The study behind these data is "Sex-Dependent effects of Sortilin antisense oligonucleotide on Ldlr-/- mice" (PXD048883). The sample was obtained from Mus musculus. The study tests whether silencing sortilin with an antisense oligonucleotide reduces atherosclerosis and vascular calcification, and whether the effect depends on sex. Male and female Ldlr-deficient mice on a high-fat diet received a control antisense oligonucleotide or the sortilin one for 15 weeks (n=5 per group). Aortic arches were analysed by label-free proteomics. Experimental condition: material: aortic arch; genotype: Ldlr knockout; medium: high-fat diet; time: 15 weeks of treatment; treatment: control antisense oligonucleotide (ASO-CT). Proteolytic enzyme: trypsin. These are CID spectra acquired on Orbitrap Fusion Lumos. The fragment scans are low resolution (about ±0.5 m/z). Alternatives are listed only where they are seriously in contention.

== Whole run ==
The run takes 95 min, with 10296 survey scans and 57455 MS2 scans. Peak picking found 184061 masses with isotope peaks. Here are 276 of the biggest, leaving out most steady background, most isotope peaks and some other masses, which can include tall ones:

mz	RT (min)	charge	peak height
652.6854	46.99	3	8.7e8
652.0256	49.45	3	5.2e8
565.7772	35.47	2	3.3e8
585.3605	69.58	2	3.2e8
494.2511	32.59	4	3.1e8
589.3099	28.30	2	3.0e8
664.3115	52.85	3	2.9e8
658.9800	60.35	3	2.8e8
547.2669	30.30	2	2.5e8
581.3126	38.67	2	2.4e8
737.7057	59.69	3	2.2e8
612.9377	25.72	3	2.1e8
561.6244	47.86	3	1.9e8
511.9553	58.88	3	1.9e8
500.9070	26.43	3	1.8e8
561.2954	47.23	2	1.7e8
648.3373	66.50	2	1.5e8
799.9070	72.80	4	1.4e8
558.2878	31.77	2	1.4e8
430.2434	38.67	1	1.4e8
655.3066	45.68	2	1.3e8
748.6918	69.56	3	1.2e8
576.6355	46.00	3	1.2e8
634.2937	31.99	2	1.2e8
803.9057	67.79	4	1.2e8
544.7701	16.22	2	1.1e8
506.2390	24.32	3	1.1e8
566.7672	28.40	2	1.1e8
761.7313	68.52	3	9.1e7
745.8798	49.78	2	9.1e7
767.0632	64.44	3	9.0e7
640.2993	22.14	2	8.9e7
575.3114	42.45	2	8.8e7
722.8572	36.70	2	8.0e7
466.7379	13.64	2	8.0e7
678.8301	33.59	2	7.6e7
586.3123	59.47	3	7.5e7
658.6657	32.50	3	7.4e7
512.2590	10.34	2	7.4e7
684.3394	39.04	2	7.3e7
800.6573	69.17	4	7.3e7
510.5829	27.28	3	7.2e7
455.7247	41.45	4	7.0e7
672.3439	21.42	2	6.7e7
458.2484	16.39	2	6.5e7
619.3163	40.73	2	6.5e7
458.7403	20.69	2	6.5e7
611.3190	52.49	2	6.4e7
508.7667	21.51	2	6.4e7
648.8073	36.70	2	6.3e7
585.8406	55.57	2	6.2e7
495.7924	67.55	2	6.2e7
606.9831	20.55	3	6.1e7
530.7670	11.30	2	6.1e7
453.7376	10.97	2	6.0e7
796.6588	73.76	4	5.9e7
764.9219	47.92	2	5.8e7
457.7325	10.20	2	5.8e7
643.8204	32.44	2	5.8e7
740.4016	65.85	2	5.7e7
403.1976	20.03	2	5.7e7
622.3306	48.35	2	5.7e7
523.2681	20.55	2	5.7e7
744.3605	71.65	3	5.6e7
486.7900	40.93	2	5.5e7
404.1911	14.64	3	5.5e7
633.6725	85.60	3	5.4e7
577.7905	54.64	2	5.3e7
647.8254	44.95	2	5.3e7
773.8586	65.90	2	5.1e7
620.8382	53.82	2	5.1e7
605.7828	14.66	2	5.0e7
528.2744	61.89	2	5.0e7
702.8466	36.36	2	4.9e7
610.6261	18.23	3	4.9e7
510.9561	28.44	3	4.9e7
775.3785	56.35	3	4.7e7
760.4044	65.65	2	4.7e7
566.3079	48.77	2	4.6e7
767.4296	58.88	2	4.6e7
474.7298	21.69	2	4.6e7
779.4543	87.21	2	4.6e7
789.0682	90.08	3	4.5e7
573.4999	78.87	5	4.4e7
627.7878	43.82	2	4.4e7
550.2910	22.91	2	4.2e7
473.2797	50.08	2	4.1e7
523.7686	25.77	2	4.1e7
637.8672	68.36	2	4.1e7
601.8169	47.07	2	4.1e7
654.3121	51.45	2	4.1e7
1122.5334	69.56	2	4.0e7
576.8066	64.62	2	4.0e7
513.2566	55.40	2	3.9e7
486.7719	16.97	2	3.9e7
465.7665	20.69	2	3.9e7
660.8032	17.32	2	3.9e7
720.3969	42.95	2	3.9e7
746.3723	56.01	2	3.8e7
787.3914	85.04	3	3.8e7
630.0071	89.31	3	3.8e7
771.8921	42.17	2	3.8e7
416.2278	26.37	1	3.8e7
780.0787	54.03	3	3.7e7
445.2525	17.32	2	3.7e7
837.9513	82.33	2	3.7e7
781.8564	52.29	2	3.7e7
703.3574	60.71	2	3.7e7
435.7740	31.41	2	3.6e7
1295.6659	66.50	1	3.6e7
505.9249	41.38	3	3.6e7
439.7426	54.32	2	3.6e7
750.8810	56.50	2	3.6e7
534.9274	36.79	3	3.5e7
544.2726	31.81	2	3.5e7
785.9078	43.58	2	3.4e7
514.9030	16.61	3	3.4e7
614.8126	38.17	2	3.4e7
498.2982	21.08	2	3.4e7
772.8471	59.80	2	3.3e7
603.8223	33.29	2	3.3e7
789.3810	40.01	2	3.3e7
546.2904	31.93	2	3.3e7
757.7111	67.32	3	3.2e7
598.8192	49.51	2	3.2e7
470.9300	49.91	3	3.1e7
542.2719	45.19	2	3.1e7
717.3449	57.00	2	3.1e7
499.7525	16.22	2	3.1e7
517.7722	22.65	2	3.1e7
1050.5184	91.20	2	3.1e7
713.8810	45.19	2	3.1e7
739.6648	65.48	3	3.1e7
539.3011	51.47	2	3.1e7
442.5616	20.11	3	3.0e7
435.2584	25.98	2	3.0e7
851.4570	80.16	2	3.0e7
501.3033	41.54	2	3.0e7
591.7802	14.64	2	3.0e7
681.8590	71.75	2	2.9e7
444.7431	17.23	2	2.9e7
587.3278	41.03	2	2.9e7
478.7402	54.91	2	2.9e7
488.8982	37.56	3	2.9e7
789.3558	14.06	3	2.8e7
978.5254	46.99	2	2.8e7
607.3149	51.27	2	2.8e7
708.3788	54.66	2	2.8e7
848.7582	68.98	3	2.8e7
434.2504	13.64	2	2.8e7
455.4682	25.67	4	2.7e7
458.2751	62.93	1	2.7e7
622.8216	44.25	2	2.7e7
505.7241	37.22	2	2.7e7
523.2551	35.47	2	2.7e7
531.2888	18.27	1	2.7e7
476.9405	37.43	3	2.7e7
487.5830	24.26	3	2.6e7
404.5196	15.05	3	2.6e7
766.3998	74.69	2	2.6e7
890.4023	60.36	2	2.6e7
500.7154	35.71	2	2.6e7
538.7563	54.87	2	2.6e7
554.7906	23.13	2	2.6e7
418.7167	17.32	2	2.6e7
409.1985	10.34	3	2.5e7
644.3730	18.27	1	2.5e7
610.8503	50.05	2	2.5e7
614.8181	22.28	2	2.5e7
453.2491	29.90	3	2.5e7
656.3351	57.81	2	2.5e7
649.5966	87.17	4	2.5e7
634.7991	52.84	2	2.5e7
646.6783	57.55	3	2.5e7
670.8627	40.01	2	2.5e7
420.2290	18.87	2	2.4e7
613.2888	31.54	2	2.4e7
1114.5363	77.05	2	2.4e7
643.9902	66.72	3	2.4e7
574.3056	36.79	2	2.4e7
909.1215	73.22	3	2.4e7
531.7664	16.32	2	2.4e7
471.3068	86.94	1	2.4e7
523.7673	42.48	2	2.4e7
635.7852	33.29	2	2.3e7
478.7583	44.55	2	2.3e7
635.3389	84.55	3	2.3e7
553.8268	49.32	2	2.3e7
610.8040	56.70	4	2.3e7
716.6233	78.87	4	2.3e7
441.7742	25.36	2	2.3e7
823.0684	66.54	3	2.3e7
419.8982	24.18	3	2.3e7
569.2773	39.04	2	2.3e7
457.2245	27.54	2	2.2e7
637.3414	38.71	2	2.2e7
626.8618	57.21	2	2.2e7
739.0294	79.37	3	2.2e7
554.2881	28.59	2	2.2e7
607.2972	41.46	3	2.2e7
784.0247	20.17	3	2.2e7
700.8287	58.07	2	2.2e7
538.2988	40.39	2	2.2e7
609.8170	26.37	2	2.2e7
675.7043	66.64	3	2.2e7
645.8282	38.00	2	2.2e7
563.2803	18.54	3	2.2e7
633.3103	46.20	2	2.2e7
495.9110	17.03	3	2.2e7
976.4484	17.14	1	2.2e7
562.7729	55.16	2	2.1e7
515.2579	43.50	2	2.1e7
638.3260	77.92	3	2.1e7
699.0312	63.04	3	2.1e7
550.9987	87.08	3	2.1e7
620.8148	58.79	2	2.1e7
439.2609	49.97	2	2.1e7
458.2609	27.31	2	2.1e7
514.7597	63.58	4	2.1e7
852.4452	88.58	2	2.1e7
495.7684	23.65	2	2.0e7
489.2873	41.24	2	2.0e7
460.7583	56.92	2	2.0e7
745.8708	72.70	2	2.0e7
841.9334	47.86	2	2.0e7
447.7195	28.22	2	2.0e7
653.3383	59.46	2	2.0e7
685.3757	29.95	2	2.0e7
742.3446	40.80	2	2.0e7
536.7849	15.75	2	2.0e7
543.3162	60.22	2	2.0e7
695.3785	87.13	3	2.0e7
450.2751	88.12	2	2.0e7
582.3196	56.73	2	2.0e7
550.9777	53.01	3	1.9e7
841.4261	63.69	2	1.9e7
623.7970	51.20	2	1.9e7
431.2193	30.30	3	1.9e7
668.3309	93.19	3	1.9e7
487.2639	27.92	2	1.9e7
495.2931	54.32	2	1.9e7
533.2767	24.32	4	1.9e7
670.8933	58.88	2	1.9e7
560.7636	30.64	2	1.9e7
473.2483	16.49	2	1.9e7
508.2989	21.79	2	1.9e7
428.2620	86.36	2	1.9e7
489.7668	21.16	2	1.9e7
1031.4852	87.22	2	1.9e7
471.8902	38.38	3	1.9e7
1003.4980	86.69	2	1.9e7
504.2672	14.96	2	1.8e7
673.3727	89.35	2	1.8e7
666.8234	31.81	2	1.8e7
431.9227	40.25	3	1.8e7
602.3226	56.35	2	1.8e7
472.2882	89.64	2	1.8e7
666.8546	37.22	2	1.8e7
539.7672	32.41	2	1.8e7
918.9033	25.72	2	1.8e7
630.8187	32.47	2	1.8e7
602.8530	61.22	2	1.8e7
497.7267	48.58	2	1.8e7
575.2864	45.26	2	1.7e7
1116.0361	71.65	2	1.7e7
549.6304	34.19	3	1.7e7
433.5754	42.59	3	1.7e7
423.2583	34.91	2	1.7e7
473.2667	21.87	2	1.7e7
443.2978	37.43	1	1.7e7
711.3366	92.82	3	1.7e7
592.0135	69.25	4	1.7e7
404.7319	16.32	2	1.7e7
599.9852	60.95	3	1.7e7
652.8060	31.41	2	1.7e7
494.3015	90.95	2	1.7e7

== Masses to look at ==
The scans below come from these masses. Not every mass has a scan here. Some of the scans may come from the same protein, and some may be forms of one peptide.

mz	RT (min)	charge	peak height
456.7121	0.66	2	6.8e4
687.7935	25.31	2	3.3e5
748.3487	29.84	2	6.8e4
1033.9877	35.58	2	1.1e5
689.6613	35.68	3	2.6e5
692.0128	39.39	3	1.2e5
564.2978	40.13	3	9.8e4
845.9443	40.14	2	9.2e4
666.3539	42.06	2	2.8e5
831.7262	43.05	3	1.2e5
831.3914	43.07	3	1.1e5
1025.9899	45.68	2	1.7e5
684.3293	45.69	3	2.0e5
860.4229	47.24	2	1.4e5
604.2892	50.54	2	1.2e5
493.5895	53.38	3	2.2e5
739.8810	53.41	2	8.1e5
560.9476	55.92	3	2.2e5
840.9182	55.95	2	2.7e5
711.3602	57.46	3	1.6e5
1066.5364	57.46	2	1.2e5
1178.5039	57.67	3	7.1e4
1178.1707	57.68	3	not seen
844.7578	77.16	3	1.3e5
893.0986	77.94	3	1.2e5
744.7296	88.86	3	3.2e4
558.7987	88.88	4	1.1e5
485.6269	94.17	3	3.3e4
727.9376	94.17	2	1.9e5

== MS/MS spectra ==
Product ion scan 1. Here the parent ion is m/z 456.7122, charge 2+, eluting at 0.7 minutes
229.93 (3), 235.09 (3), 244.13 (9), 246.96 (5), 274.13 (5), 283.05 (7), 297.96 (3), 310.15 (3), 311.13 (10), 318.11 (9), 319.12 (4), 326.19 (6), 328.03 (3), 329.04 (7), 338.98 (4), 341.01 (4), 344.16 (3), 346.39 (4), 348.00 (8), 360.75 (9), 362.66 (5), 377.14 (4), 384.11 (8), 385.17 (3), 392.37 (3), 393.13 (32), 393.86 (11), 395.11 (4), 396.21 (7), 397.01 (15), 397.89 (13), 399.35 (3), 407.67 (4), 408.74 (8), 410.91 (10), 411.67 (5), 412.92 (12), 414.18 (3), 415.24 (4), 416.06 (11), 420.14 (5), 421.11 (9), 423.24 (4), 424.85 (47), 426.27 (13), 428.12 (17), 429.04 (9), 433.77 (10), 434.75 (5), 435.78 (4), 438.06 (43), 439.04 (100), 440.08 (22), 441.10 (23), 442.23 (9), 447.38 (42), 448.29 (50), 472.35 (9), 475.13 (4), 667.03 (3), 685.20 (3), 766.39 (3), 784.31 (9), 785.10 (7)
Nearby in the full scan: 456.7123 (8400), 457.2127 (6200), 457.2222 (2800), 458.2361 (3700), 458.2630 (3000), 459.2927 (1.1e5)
Peptide call: unknown

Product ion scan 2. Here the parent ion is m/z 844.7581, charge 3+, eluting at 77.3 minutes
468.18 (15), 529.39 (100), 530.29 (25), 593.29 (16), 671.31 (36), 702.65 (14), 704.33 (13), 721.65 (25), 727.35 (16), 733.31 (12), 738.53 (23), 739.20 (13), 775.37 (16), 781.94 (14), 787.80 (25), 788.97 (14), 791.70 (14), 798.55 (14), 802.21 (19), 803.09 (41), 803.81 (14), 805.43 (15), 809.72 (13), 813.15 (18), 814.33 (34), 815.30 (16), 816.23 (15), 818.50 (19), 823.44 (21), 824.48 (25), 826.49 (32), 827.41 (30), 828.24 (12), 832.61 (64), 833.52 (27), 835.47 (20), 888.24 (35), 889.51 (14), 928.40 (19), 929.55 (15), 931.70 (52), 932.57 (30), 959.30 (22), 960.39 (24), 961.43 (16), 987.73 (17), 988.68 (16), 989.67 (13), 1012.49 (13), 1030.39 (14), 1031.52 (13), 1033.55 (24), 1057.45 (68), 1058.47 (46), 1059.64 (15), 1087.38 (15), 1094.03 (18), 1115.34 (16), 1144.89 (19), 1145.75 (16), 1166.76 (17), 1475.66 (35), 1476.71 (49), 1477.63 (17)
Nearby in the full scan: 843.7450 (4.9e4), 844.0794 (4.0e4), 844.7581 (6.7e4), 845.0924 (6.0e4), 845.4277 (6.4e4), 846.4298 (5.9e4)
Peptide call: unidentified

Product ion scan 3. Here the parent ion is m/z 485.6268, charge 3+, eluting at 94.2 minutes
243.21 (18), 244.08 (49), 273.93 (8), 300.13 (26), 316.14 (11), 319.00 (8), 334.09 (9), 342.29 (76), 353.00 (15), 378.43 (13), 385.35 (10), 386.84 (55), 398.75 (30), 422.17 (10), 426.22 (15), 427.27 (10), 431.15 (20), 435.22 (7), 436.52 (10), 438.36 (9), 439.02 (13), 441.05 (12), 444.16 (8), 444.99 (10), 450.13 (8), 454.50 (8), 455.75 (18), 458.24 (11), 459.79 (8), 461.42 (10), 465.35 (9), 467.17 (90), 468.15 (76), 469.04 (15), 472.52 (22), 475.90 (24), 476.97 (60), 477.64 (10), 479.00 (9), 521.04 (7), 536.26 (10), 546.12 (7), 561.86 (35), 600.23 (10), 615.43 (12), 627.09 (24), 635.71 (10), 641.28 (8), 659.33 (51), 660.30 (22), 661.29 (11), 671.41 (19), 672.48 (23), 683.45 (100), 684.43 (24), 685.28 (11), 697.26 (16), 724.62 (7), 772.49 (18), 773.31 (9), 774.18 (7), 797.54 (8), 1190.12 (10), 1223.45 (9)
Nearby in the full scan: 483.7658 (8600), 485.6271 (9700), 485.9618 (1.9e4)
Peptide call: DSMLVLLPVLLNK, 0.99
From: Syntaxin-binding protein 3 (Stxbp3, Q60770)
Fragment assignments:
243.21 y2-H2O
244.08 y4++ or y2-NH3
316.14 b3-H2O
334.09 b3
342.29 y6++
386.84 b7++
398.75 y7++
426.22 b8-H2O++
435.22 b8++
455.75 y8++
475.90 b9-H2O++
546.12 b5
561.86 y10++
627.09 y11++
641.28 b6-H2O
659.33 b6
660.30 b6 isotope
683.45 y6
684.43 y6 isotope
772.49 b7
773.31 b7 isotope

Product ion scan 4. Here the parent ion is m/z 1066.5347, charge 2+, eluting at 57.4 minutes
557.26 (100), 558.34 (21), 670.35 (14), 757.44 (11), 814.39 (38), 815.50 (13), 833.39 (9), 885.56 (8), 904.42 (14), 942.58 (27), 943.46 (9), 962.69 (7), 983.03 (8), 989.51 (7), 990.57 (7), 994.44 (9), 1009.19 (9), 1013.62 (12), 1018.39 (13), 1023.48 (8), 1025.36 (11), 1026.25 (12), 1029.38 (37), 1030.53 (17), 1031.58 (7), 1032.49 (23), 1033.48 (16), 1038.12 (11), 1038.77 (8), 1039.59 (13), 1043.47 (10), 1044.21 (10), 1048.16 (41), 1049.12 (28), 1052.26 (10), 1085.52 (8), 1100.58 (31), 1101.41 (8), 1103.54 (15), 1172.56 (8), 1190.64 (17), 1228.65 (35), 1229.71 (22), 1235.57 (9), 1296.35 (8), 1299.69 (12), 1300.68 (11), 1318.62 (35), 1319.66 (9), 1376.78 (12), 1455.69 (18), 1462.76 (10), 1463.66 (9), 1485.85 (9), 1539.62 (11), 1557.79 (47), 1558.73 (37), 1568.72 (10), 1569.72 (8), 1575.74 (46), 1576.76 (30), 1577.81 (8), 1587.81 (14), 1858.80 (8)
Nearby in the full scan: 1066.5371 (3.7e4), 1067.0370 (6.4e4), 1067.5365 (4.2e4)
Peptide call: AVVFETGEAGAASGAGSLPGEVR, 0.99
From: Microtubule-associated protein 1A (Map1a, Q9QYR6)
Fragment assignments:
557.26 y5
558.34 y5 isotope
670.35 y6
757.44 y7
814.39 y8
815.50 y8 isotope
833.39 b8
885.56 y9
904.42 b9
942.58 y10
1029.38 y11
1030.53 y11 isotope
1032.49 b11
1033.48 b11 isotope
1085.52 b12-H2O
1100.58 y12
1101.41 y12 isotope
1103.54 b12
1172.56 b13-H2O
1190.64 b13
1228.65 y14
1229.71 y14 isotope
1299.69 y15
1300.68 y15 isotope
1318.62 b15
1319.66 b15 isotope
1462.76 b17
1463.66 b17 isotope
1485.85 y17
1557.79 b18-H2O
1558.73 b18-H2O isotope
1568.72 y18-H2O
1575.74 b18
1576.76 b18 isotope
1858.80 b21

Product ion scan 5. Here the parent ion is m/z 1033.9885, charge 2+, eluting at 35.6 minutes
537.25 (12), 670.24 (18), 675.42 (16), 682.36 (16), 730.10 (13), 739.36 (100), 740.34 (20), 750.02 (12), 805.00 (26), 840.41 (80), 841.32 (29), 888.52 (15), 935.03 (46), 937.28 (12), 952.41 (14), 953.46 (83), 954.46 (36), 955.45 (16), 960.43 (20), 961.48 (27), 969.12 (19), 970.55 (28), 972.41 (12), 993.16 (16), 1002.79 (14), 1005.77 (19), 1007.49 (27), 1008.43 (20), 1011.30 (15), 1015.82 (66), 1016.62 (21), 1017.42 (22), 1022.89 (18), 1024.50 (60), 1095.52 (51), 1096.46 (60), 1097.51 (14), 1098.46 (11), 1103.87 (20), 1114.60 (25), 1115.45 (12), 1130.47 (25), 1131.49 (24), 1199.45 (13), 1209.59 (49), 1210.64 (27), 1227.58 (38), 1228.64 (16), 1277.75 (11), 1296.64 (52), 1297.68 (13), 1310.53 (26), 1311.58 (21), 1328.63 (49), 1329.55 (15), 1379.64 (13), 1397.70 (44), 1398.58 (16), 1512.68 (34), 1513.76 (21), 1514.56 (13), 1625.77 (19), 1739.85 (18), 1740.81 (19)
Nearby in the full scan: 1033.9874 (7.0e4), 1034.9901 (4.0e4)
Peptide call: GAAQGGLDTSNAALTGTM[Oxidation]DTAK, 0.99
From: Perilipin-4 (Plin4, O88492)
Fragment assignments:
537.25 b7-H2O
670.24 b8
682.36 y6
739.36 y7
740.34 y7 isotope
840.41 y8
953.46 y9
954.46 y9 isotope
972.41 b11
1005.77 y21++
1007.49 y10-NH3
1008.43 y10-NH3 isotope
1024.50 y10
1095.52 y11
1096.46 b13-H2O
1114.60 b13
1115.45 b13 isotope
1209.59 y12
1210.64 y12 isotope
1227.58 b14
1228.64 b14 isotope
1296.64 y13
1297.68 y13 isotope
1328.63 b15
1329.55 b15 isotope
1379.64 y14-H2O
1397.70 y14
1398.58 y14 isotope
1512.68 y15
1513.76 y15 isotope
1625.77 y16
1739.85 y18
1740.81 y18 isotope

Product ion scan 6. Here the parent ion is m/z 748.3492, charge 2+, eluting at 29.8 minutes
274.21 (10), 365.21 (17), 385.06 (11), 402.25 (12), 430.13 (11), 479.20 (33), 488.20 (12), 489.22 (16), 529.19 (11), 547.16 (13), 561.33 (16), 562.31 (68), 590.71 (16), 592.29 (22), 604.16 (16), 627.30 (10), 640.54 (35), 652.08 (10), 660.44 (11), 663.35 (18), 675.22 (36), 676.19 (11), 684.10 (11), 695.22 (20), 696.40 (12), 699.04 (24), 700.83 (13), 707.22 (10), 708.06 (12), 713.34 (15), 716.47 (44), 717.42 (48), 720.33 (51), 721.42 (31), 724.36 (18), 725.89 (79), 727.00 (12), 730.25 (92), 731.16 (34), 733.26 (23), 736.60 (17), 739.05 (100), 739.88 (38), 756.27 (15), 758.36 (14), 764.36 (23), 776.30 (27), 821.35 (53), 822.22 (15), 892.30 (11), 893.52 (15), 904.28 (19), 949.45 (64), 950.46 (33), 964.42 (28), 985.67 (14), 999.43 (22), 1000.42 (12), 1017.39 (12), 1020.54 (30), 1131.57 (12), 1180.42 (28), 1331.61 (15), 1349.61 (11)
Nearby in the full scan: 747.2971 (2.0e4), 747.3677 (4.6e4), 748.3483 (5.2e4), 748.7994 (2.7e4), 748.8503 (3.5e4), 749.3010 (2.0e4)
Peptide call: DTVC[Carbamidomethyl]AGATGAINM[Oxidation]AK, 0.99
From: Perilipin-4 (Plin4, O88492)
Fragment assignments:
365.21 y3
479.20 y4
529.19 b5-H2O
547.16 b5
590.71 y12++
592.29 y5
604.16 b6
640.54 y13++
663.35 y6
675.22 b7
676.19 b7 isotope
720.33 y7
721.42 y7 isotope
739.05 precursor-H2O++
758.36 b8-H2O
776.30 b8
821.35 y8
822.22 y8 isotope
892.30 y9
904.28 b10
949.45 y10
950.46 y10 isotope
999.43 b11-H2O
1000.42 b11-H2O isotope
1017.39 b11
1020.54 y11
1131.57 b12
1180.42 y12
1331.61 b14-H2O
1349.61 b14

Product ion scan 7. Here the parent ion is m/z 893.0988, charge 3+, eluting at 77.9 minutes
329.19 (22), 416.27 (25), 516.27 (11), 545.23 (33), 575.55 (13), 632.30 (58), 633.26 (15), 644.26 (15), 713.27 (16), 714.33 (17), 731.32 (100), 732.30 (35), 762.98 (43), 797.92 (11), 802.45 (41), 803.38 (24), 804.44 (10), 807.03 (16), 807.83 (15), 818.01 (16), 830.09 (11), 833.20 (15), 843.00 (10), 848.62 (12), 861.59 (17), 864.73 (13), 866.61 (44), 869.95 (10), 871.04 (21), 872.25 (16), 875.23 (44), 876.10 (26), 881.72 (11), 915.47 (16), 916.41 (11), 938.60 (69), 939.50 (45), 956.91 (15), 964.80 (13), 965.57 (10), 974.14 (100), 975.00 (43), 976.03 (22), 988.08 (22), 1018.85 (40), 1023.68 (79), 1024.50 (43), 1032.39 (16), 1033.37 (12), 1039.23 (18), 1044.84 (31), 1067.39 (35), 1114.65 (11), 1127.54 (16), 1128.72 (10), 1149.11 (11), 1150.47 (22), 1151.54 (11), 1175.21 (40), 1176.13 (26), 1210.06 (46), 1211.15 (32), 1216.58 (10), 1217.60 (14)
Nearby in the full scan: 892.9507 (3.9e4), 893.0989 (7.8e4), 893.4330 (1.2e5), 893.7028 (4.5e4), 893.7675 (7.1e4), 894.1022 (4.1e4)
Peptide call: GLGDIFQPM[Oxidation]TTEEQAQLAVSESGPR, 0.90
From: Perilipin-4 (Plin4, O88492)
Fragment assignments:
329.19 y3
416.27 y4
545.23 y5
632.30 y6
633.26 y6 isotope
713.27 b7-H2O or y7-H2O
714.33 b7-NH3 or y7-NH3
731.32 y7 or b7
802.45 y8
803.38 y8 isotope
818.01 b15++
843.00 y16-H2O++
915.47 y9
916.41 y9 isotope
938.60 b17++
974.14 y18++ or b18++
1023.68 b19++
1067.39 b20++
1114.65 y11
1175.21 b22++

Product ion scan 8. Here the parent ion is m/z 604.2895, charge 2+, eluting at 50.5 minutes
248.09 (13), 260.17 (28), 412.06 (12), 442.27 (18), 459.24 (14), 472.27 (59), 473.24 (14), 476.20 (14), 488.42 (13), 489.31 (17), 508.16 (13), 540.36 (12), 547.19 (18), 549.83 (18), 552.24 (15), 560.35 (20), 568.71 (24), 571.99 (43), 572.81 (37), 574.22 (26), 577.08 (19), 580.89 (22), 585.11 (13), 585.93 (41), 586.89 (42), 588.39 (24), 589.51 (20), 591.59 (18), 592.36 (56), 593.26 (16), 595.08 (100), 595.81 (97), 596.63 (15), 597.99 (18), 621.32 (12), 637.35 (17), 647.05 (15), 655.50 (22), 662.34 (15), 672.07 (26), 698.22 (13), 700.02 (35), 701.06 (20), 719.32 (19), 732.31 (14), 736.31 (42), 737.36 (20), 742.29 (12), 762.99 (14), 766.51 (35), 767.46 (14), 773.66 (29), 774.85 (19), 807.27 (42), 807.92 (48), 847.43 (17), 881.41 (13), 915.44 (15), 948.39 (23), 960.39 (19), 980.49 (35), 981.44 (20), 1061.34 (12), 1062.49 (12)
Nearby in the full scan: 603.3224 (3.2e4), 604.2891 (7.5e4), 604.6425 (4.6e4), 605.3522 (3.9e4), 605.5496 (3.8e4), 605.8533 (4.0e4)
Peptide call: C[Carbamidomethyl]SLDM[Oxidation]IPDLK, 0.99
From: Myoferlin (Myof, Q69ZN7)
Fragment assignments:
248.09 b2
260.17 y2
472.27 y4
473.24 y4 isotope
476.20 b4
595.08 precursor-H2O++
732.31 y6
736.31 b6
737.36 b6 isotope
847.43 y7
948.39 b8
960.39 y8
1061.34 b9

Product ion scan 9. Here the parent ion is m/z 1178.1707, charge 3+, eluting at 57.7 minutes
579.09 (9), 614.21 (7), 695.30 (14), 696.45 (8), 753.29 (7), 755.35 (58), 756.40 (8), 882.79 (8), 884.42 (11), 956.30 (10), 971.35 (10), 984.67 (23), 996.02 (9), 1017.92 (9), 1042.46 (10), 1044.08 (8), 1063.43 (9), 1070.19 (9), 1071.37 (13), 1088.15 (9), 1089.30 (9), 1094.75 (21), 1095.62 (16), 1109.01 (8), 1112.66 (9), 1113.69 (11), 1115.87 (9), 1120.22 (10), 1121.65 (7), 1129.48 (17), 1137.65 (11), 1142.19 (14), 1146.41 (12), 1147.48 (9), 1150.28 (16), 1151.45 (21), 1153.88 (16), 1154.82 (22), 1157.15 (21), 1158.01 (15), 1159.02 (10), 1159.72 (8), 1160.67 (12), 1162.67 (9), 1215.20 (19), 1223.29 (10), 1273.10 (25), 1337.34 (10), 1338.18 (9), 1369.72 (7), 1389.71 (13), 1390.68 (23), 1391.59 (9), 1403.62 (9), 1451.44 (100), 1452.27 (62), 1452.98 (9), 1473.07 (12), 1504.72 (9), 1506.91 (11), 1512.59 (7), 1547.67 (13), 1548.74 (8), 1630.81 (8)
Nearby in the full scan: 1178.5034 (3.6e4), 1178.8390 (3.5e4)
Peptide call: QGSGSSQPMEVQEGYGFGSDDPYSSAEPHVSGMK, 0.90
From: Transcription intermediary factor 1-beta (Trim28, Q62318)
Fragment assignments:
614.21 b7-H2O
695.30 y13++
753.29 y14++
755.35 y7
756.40 y7 isotope
882.79 y17++
884.42 y8
956.30 y18++
971.35 b10-H2O
984.67 y19++
1042.46 y10
1063.43 b21-H2O++
1071.37 b11-NH3
1094.75 y21++
1129.48 y11
1223.29 y23++
1337.34 y25++
1389.71 y13 or b27++
1451.44 y27++
1504.72 y14
1630.81 y31++

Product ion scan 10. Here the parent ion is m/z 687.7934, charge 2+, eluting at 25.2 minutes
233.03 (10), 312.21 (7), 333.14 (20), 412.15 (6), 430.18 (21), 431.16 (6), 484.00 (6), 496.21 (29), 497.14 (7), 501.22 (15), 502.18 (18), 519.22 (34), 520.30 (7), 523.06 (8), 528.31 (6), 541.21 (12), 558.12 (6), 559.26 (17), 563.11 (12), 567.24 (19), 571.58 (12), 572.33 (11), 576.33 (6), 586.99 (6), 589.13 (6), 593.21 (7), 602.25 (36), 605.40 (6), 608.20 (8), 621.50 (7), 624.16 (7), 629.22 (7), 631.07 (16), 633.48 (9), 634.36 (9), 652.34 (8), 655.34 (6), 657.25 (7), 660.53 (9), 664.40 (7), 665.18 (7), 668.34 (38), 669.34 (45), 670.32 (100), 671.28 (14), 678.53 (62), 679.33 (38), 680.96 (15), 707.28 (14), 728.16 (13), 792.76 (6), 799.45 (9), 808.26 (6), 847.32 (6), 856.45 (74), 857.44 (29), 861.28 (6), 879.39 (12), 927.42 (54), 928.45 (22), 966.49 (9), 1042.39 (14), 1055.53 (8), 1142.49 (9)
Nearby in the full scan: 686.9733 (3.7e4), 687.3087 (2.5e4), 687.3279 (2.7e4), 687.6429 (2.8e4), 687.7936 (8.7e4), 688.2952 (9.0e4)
Peptide call: no confident match

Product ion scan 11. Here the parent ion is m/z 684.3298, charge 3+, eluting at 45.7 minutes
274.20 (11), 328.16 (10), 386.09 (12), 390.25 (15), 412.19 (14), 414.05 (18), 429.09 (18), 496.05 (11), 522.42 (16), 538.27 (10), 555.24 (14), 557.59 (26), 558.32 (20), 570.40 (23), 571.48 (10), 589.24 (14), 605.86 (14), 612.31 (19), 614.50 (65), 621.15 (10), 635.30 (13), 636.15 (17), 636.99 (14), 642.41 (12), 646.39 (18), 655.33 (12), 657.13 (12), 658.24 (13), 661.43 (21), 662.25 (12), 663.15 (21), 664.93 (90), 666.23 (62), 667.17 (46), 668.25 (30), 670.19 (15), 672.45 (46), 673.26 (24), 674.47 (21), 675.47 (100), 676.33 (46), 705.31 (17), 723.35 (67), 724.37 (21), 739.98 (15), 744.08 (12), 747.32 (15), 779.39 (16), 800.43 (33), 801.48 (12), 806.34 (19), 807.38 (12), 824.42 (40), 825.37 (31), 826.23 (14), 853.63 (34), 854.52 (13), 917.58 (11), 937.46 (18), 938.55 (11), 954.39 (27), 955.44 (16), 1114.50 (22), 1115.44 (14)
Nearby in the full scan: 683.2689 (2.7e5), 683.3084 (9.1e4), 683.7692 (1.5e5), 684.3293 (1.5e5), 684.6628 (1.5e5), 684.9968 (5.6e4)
Against scan 5, the neutral mass is about 15.99 Da lighter. Recurring here: scan 5's b8 and b13. Shifted by that mass: that scan's y6 to 666.23, y7 to 723.35, y8 to 824.42, y9 to 937.46.
Peptide call: GAAQGGLDTSNAALTGTMDTAK, 0.90
From: Perilipin-4 (Plin4, O88492)
Fragment assignments:
328.16 b4
522.42 b12++
538.27 b7-NH3
555.24 b7
614.50 b14++
664.93 b15++
666.23 y6
670.19 b8
705.31 y7-H2O
723.35 y7
724.37 y7 isotope
744.08 b17++
800.43 b18-H2O++
806.34 y8-H2O
807.38 y8-H2O isotope
824.42 y8
917.58 b20++ or y19-H2O++
937.46 y9
938.55 y9 isotope
1114.50 b13
1115.44 b13 isotope

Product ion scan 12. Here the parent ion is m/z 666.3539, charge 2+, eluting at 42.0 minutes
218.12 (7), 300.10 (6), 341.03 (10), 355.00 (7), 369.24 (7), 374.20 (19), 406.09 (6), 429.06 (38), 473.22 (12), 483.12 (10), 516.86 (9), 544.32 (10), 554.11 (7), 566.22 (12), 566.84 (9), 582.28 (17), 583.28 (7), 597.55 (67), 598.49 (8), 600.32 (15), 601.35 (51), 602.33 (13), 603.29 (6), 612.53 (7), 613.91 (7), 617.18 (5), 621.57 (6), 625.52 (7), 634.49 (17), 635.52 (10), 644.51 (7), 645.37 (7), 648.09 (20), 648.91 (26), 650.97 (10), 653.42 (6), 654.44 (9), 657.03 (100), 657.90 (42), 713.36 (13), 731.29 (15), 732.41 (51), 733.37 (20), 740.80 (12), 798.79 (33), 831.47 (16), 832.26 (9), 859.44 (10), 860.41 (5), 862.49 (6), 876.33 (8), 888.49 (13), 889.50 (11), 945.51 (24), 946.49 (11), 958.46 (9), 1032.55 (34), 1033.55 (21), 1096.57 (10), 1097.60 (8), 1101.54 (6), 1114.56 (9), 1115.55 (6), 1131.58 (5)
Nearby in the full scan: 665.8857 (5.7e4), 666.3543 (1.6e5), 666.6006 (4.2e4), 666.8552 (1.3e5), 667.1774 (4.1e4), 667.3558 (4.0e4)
Peptide call: EAVSGGVMGAVGVAK, 0.99
From: Perilipin-4 (Plin4, O88492)
Fragment assignments:
218.12 y2
300.10 b3
369.24 b4-H2O
374.20 y4
473.22 y5 or a6
483.12 b6-H2O
516.86 y12++
544.32 y6
566.22 y13++
582.28 b7-H2O
583.28 b7-H2O isotope
600.32 b7
601.35 y7
602.33 y7 isotope
657.03 precursor-H2O++
713.36 b8-H2O
731.29 b8
732.41 y8
733.37 y8 isotope
831.47 y9
859.44 b10
860.41 b10 isotope
888.49 y10
945.51 y11
946.49 y11 isotope
958.46 b11
1032.55 y12
1033.55 y12 isotope
1096.57 b13-H2O
1097.60 b13-H2O isotope
1114.56 b13
1115.55 b13 isotope
1131.58 y13

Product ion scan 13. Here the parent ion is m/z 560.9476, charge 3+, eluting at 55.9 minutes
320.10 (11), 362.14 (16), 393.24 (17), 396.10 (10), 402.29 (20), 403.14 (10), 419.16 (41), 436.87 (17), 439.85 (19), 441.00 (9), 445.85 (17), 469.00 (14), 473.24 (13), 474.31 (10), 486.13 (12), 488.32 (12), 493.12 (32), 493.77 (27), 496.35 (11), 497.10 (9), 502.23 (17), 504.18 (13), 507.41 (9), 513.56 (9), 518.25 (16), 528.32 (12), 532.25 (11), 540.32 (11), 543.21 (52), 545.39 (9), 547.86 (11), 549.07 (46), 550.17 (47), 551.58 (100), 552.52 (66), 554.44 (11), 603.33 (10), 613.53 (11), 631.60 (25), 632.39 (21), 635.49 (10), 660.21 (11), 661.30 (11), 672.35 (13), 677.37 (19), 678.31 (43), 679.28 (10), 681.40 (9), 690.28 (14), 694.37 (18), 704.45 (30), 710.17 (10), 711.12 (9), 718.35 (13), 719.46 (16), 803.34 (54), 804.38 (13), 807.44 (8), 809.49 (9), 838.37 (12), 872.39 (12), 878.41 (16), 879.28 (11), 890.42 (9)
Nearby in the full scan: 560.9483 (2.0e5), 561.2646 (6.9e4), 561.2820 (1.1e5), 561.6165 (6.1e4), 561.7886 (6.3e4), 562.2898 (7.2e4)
Peptide call: PFDQTTISLQMGTNK, 0.99
From: Calponin-3 (Cnn3, Q9DAW9)
Fragment assignments:
362.14 y3
396.10 y7++
402.29 b7++
419.16 y4
439.85 y8++
445.85 b8++
493.12 b9-H2O++
496.35 y9++
502.23 b9++
532.25 y5-H2O
550.17 y5
678.31 y6
679.28 y6 isotope
690.28 b6
803.34 b7
804.38 b7 isotope
872.39 b8-H2O
878.41 y8
879.28 y8 isotope
890.42 b8

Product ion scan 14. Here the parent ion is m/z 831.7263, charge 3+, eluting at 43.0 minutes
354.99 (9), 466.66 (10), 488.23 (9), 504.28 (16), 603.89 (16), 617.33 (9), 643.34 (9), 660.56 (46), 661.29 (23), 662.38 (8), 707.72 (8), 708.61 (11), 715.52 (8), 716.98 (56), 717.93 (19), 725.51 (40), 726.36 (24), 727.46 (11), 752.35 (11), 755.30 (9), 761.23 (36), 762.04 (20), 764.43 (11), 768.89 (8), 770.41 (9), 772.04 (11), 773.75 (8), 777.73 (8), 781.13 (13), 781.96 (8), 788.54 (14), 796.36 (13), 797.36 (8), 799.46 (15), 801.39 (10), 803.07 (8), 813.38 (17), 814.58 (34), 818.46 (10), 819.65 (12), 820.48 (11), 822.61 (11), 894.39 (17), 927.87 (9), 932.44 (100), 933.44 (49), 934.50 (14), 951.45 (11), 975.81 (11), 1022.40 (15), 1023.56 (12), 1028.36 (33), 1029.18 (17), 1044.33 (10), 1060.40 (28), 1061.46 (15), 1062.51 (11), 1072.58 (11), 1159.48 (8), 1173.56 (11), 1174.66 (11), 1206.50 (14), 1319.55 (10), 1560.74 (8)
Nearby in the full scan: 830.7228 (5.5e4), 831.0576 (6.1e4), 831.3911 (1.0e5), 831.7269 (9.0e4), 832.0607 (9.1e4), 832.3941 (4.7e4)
Peptide call: VSTNSQM[Oxidation]AGDAAGLLQPSEQTAGDK isolated at M+1, 0.90
From: Perilipin-4 (Plin4, O88492)
Fragment assignments:
466.66 y9++
603.89 b13++
617.33 b6
660.56 b14++
707.72 y14++ or b15-H2O++
716.98 b15++
764.43 b7
772.04 b16-H2O++
781.13 b16++
801.39 y16++
818.46 b8-NH3 or y8-NH3
932.44 y9
933.44 y9 isotope
1060.40 y10
1173.56 y11
1206.50 b13
1319.55 b14
1560.74 b16

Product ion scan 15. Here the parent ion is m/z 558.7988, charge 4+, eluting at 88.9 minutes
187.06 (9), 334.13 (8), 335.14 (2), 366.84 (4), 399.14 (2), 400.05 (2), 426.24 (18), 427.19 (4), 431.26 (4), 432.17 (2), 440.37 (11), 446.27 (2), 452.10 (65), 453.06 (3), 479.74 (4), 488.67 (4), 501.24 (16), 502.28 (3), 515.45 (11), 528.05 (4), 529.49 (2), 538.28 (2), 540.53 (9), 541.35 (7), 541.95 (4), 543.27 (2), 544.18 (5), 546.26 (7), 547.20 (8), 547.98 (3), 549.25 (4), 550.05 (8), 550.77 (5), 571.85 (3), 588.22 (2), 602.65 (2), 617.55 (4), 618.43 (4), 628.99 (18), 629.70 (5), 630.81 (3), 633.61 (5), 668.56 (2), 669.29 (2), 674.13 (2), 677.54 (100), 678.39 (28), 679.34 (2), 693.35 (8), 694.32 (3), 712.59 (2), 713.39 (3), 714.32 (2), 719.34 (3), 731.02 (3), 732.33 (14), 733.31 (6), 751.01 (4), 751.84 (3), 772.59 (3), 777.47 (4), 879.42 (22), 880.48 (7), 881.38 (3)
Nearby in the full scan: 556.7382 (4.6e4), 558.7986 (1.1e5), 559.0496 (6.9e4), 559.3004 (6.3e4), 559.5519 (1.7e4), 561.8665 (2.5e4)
Peptide call: FKLDLDFPNLPYLIDGSHK, 0.90
From: Glutathione S-transferase Mu 6 (Gstm6, O35660)
Fragment assignments:
440.37 b7++
452.10 y12+++
501.24 y13+++
515.45 y9++
543.27 y5
628.99 y11++
677.54 y12++
732.33 b6 or b12++
879.42 b7
880.48 b7 isotope

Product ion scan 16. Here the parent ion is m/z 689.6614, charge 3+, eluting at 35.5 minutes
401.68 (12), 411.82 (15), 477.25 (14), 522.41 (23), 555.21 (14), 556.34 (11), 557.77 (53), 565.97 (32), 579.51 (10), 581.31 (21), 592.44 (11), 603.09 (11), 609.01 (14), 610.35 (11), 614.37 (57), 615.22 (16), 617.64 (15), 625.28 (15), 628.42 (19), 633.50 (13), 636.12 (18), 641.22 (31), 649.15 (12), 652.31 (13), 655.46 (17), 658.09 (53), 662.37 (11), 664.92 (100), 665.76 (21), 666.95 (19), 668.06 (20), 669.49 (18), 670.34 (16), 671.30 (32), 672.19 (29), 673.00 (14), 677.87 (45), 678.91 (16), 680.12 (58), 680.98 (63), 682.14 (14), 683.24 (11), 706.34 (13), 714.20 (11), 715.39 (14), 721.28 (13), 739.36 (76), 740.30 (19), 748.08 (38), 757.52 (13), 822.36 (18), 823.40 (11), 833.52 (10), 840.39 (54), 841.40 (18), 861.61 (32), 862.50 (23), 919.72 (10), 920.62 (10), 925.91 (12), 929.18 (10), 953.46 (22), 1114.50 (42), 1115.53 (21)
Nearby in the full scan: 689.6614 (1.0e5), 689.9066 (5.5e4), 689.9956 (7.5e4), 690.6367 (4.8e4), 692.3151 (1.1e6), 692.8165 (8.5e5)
Same neutral mass as scan 5, at another charge and at about the same time. Recurring here: scan 5's b13, y7, y8 and y9.
Peptide call: GAAQGGLDTSNAALTGTM[Oxidation]DTAK, 0.90
From: Perilipin-4 (Plin4, O88492)
Fragment assignments:
522.41 b12++
555.21 b7
557.77 b13++
581.31 y5
614.37 b14++
652.31 b8-H2O
664.92 b15++
721.28 y7-H2O
739.36 y7
740.30 y7 isotope
822.36 y8-H2O
840.39 y8
953.46 y9
1114.50 b13
1115.53 b13 isotope

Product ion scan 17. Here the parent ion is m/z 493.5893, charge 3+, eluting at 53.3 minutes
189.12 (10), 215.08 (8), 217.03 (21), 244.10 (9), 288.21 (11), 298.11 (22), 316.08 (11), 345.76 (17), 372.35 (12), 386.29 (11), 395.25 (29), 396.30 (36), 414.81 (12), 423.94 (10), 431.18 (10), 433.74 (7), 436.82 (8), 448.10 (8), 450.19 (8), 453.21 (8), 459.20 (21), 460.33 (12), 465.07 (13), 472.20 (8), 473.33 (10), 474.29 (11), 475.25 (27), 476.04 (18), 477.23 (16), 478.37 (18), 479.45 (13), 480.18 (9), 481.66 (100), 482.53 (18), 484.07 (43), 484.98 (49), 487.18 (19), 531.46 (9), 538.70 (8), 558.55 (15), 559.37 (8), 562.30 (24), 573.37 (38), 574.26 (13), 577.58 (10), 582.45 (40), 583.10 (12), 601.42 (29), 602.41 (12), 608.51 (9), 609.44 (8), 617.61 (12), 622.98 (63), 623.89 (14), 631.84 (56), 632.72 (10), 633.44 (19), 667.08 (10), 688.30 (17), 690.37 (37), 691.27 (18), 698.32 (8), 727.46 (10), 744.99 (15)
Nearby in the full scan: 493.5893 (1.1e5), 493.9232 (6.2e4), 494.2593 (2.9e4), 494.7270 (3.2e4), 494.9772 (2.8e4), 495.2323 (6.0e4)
Peptide call: DTVTTGLTGAMNVAK, 0.99
From: Perilipin-4 (Plin4, O88492)
Fragment assignments:
189.12 a2
217.03 b2
288.21 a3 or b6++
298.11 b3-H2O
316.08 b3
345.76 y7++
395.25 b8++
396.30 y8++
423.94 b9++
431.18 y4
453.21 y9++
459.20 b10++
472.20 y10-H2O++
481.66 y10++
562.30 y5
582.45 y12++
633.44 y6
667.08 b14++
688.30 b7
690.37 y7
691.27 y7 isotope

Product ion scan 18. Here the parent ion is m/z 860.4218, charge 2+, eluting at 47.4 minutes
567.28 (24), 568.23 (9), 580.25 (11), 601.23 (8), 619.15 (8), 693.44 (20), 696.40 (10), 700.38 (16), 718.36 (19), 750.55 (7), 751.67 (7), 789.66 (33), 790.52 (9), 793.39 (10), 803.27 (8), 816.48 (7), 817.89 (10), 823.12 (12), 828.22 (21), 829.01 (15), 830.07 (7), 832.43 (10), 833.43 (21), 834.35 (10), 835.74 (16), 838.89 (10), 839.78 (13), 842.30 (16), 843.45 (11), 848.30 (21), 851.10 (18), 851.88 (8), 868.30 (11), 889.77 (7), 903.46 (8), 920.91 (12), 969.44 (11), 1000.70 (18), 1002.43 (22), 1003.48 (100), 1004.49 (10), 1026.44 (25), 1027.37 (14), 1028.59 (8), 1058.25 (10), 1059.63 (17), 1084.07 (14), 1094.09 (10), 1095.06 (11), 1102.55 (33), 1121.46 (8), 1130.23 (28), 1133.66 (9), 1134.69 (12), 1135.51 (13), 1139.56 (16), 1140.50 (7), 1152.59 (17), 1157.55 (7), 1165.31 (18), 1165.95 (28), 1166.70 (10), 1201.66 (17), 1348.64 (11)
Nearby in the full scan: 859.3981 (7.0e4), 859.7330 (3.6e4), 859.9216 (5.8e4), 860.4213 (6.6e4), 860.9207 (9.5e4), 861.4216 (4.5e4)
Peptide call: VSM[Oxidation]FVLGTGDEPPPEK isolated at M+1, 0.90
From: Myoferlin (Myof, Q69ZN7)
Fragment assignments:
567.28 y5
568.23 y5 isotope
580.25 b5
693.44 b6 or y13++
696.40 y6
750.55 b7
793.39 y7-H2O
833.43 b8-H2O
834.35 b8-H2O isotope
851.10 precursor-H2O++
868.30 y8
969.44 y9
1026.44 y10
1027.37 y10 isotope
1121.46 y11-H2O
1139.56 y11
1140.50 y11 isotope
1152.59 b11

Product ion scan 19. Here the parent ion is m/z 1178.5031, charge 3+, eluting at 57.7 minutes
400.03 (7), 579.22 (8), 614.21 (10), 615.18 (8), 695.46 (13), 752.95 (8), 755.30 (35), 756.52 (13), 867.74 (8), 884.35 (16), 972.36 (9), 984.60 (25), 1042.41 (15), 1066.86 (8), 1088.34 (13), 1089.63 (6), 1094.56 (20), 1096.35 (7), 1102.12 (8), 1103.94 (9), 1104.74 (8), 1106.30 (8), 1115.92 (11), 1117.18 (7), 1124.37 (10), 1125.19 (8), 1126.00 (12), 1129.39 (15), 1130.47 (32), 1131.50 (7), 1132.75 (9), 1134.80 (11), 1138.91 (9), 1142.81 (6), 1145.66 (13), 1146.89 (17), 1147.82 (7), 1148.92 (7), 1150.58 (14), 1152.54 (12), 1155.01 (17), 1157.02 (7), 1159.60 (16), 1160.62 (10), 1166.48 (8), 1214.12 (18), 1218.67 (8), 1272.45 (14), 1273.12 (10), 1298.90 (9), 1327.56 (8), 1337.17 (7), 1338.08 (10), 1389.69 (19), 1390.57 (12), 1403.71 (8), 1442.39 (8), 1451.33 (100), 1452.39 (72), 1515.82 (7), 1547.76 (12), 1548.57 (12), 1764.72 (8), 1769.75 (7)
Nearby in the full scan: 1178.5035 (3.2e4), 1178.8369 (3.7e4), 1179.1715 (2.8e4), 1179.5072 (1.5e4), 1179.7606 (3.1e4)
Peptide call: QGSGSSQPMEVQEGYGFGSDDPYSSAEPHVSGMK isolated at M+1, 0.90
From: Transcription intermediary factor 1-beta (Trim28, Q62318)
Fragment assignments:
400.03 b5-NH3
614.21 b7-H2O
695.46 y13++
752.95 y14++
755.30 y7
884.35 y8
972.36 b10-NH3
984.60 y19++
1042.41 y10
1088.34 b11
1094.56 y21++
1129.39 y11
1214.12 y23-H2O++
1272.45 y24++
1327.56 b13-H2O
1337.17 y25++
1389.69 b27++ or y13
1451.33 y27++
1548.57 b15-NH3
1769.75 b17

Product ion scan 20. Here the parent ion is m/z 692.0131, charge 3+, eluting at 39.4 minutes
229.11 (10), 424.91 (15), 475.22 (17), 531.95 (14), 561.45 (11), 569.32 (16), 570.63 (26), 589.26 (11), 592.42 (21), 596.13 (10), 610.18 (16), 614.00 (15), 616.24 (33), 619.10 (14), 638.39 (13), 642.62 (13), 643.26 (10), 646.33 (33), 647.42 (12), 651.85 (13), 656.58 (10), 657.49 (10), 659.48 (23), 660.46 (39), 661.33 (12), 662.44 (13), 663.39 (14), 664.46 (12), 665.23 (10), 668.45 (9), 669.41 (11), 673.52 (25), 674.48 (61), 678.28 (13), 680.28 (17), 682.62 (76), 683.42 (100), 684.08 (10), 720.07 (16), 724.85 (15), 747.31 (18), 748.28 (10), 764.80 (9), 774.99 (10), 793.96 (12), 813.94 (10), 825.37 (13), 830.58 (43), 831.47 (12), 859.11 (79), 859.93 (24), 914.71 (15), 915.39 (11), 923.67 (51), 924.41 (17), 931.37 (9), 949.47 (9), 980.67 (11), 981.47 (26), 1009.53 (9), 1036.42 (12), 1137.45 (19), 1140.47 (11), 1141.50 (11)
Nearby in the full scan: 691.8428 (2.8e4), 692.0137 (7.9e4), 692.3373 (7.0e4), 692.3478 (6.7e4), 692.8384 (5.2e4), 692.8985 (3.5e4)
Peptide call: LDEGPNEQEITPLQHTPR, 0.99
From: Microtubule-associated protein 1A (Map1a, Q9QYR6)
Fragment assignments:
229.11 b2
424.91 y7++
531.95 y9++
614.00 b11++
616.24 y16+++
638.39 y5
660.46 y11++
662.44 b12++
724.85 y12++
830.58 y14++
859.11 y15++
923.67 y16++
949.47 y8
981.47 y17++

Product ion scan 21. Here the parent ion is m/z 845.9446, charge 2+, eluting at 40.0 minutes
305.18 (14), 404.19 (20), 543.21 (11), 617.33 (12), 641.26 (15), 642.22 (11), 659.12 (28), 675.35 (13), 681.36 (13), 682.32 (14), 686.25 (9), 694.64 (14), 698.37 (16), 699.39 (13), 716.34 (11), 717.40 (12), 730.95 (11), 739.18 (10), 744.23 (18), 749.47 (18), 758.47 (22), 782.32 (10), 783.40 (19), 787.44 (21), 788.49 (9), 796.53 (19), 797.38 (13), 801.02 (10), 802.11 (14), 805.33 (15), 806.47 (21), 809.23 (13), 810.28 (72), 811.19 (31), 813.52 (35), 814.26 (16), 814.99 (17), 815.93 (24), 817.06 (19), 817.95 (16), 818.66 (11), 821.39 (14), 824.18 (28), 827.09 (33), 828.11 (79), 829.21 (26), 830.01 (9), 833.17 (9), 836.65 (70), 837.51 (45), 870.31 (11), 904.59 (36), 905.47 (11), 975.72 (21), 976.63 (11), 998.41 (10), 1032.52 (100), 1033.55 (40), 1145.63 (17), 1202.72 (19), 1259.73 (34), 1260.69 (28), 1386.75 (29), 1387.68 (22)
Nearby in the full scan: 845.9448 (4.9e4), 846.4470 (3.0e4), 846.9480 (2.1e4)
Peptide call: GM[Oxidation]VQGGLGATQSALVGTK, 0.99
From: Perilipin-4 (Plin4, O88492)
Fragment assignments:
305.18 y3
404.19 y4 or a4
641.26 b7-H2O
659.12 b7
675.35 y7
694.64 y15++
698.37 b8-H2O
716.34 b8
744.23 y16++
787.44 b9
788.49 b9 isotope
836.65 precursor-H2O++
870.31 b10-H2O
904.59 y9
905.47 y9 isotope
975.72 y10
976.63 y10 isotope
998.41 b11-H2O
1032.52 y11
1033.55 y11 isotope
1145.63 y12
1202.72 y13
1259.73 y14
1260.69 y14 isotope
1386.75 b15

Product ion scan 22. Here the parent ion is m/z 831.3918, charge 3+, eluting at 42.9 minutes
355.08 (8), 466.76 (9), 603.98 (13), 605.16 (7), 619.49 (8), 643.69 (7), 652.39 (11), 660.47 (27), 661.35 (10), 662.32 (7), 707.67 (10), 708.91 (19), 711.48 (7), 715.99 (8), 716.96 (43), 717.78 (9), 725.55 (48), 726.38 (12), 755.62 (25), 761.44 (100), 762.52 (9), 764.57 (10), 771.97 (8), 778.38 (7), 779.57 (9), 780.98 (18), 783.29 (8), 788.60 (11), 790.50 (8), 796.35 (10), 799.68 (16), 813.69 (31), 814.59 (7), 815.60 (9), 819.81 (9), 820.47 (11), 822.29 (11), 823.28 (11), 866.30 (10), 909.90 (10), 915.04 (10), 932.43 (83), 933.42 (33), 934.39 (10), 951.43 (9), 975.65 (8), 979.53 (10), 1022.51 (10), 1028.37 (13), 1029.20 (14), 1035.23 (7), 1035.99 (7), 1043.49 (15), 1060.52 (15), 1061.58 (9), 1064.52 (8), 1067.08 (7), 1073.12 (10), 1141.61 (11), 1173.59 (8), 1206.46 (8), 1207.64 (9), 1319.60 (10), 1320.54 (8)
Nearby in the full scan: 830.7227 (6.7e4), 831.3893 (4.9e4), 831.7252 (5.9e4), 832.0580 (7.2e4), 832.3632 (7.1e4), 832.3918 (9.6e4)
Peptide call: VSTNSQM[Oxidation]AGDAAGLLQPSEQTAGDK, 0.90
From: Perilipin-4 (Plin4, O88492)
Fragment assignments:
466.76 y9++
603.98 b13++
619.49 y6
643.69 y12++
660.47 b14++
716.96 b15++
771.97 b16-H2O++
780.98 b16++
820.47 b17-H2O++ or y17-H2O++
932.43 y9
933.42 y9 isotope
1060.52 y10
1061.58 y10 isotope
1206.46 b13
1319.60 b14
1320.54 b14 isotope

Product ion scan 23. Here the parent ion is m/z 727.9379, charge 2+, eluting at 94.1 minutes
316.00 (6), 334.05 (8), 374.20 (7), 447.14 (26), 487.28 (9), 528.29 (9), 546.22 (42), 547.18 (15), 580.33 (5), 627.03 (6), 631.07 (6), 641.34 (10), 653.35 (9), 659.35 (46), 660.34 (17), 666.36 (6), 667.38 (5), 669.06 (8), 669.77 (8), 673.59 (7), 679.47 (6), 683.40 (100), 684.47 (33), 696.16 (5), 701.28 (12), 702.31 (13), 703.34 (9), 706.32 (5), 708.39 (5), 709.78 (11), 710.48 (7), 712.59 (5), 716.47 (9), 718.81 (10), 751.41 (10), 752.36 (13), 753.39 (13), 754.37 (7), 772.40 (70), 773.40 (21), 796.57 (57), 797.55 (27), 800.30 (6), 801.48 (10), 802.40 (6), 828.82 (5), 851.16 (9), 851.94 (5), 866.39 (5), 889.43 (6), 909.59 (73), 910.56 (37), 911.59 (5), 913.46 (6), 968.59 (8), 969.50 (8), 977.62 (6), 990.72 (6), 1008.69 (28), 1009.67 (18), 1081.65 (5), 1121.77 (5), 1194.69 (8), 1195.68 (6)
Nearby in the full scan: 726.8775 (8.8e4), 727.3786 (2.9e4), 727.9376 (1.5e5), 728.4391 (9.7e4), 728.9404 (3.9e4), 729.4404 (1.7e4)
The same neutral mass as scan 3, in a different charge state and at about the same time. Recurring here: that scan's b3, b5, b6, b7, y6 and y11++.
Peptide call: DSMLVLLPVLLNK, 0.99
From: Syntaxin-binding protein 3 (Stxbp3, Q60770)
Fragment assignments:
316.00 b3-H2O
334.05 b3
374.20 y3
447.14 b4
487.28 y4
528.29 b5-H2O
546.22 b5
547.18 b5 isotope
627.03 y11++
641.34 b6-H2O
659.35 b6
660.34 b6 isotope
666.36 y6-NH3
683.40 y6
684.47 y6 isotope
718.81 precursor-H2O++
772.40 b7
773.40 b7 isotope
796.57 y7
797.55 y7 isotope
909.59 y8
910.56 y8 isotope
968.59 b9
990.72 y9-H2O
1008.69 y9
1009.67 y9 isotope
1081.65 b10
1121.77 y10
1194.69 b11
1195.68 b11 isotope

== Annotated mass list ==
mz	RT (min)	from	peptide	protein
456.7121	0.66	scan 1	unassigned	-
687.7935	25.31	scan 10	unassigned	-
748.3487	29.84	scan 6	DTVC[Carbamidomethyl]AGATGAINM[Oxidation]AK	Plin4
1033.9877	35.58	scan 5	GAAQGGLDTSNAALTGTM[Oxidation]DTAK	Plin4
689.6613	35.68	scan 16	GAAQGGLDTSNAALTGTM[Oxidation]DTAK	Plin4
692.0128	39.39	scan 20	LDEGPNEQEITPLQHTPR	Map1a
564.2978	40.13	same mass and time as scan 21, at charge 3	GM[Oxidation]VQGGLGATQSALVGTK	Plin4
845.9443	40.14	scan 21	GM[Oxidation]VQGGLGATQSALVGTK	Plin4
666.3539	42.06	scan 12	EAVSGGVMGAVGVAK	Plin4
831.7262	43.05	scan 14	VSTNSQM[Oxidation]AGDAAGLLQPSEQTAGDK isolated at M+1	Plin4
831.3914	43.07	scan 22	VSTNSQM[Oxidation]AGDAAGLLQPSEQTAGDK	Plin4
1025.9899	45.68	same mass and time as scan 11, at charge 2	GAAQGGLDTSNAALTGTMDTAK	Plin4
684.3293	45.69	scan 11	GAAQGGLDTSNAALTGTMDTAK	Plin4
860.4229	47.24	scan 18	VSM[Oxidation]FVLGTGDEPPPEK isolated at M+1	Myof
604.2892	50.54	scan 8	C[Carbamidomethyl]SLDM[Oxidation]IPDLK	Myof
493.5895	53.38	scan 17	DTVTTGLTGAMNVAK	Plin4
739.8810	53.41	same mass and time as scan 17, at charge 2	DTVTTGLTGAMNVAK	Plin4
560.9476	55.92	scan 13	PFDQTTISLQMGTNK	Cnn3
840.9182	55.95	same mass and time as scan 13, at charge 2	PFDQTTISLQMGTNK	Cnn3
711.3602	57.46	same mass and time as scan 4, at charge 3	AVVFETGEAGAASGAGSLPGEVR	Map1a
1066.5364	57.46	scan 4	AVVFETGEAGAASGAGSLPGEVR	Map1a
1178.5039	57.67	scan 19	QGSGSSQPMEVQEGYGFGSDDPYSSAEPHVSGMK isolated at M+1	Trim28
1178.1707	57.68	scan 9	QGSGSSQPMEVQEGYGFGSDDPYSSAEPHVSGMK	Trim28
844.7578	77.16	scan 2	unassigned	-
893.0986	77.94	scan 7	GLGDIFQPM[Oxidation]TTEEQAQLAVSESGPR	Plin4
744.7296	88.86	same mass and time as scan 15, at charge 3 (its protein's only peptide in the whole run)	FKLDLDFPNLPYLIDGSHK	Gstm6 (rests on one peptide)
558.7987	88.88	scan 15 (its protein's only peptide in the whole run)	FKLDLDFPNLPYLIDGSHK	Gstm6 (rests on one peptide)
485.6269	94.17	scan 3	DSMLVLLPVLLNK	Stxbp3
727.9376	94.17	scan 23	DSMLVLLPVLLNK	Stxbp3

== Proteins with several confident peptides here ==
- Scans 4 and 20: 2 peptides of Microtubule-associated protein 1A (Map1a, Q9QYR6). These scans cover residues 1090-1112 and 1702-1719 of its 2776 residues.
- Scans 5, 6, 7, 11, 12, 14, 16, 17, 21 and 22: 7 peptides of Perilipin-4 (Plin4, O88492). These scans cover residues 64-88, 114-146, 264-278, 693-707, 1005-1026 and 1191-1215 of its 1403 residues.
- Scans 8 and 18: 2 peptides of Myoferlin (Myof, Q69ZN7). These scans cover residues 318-333 and 1906-1915 of its 2048 residues.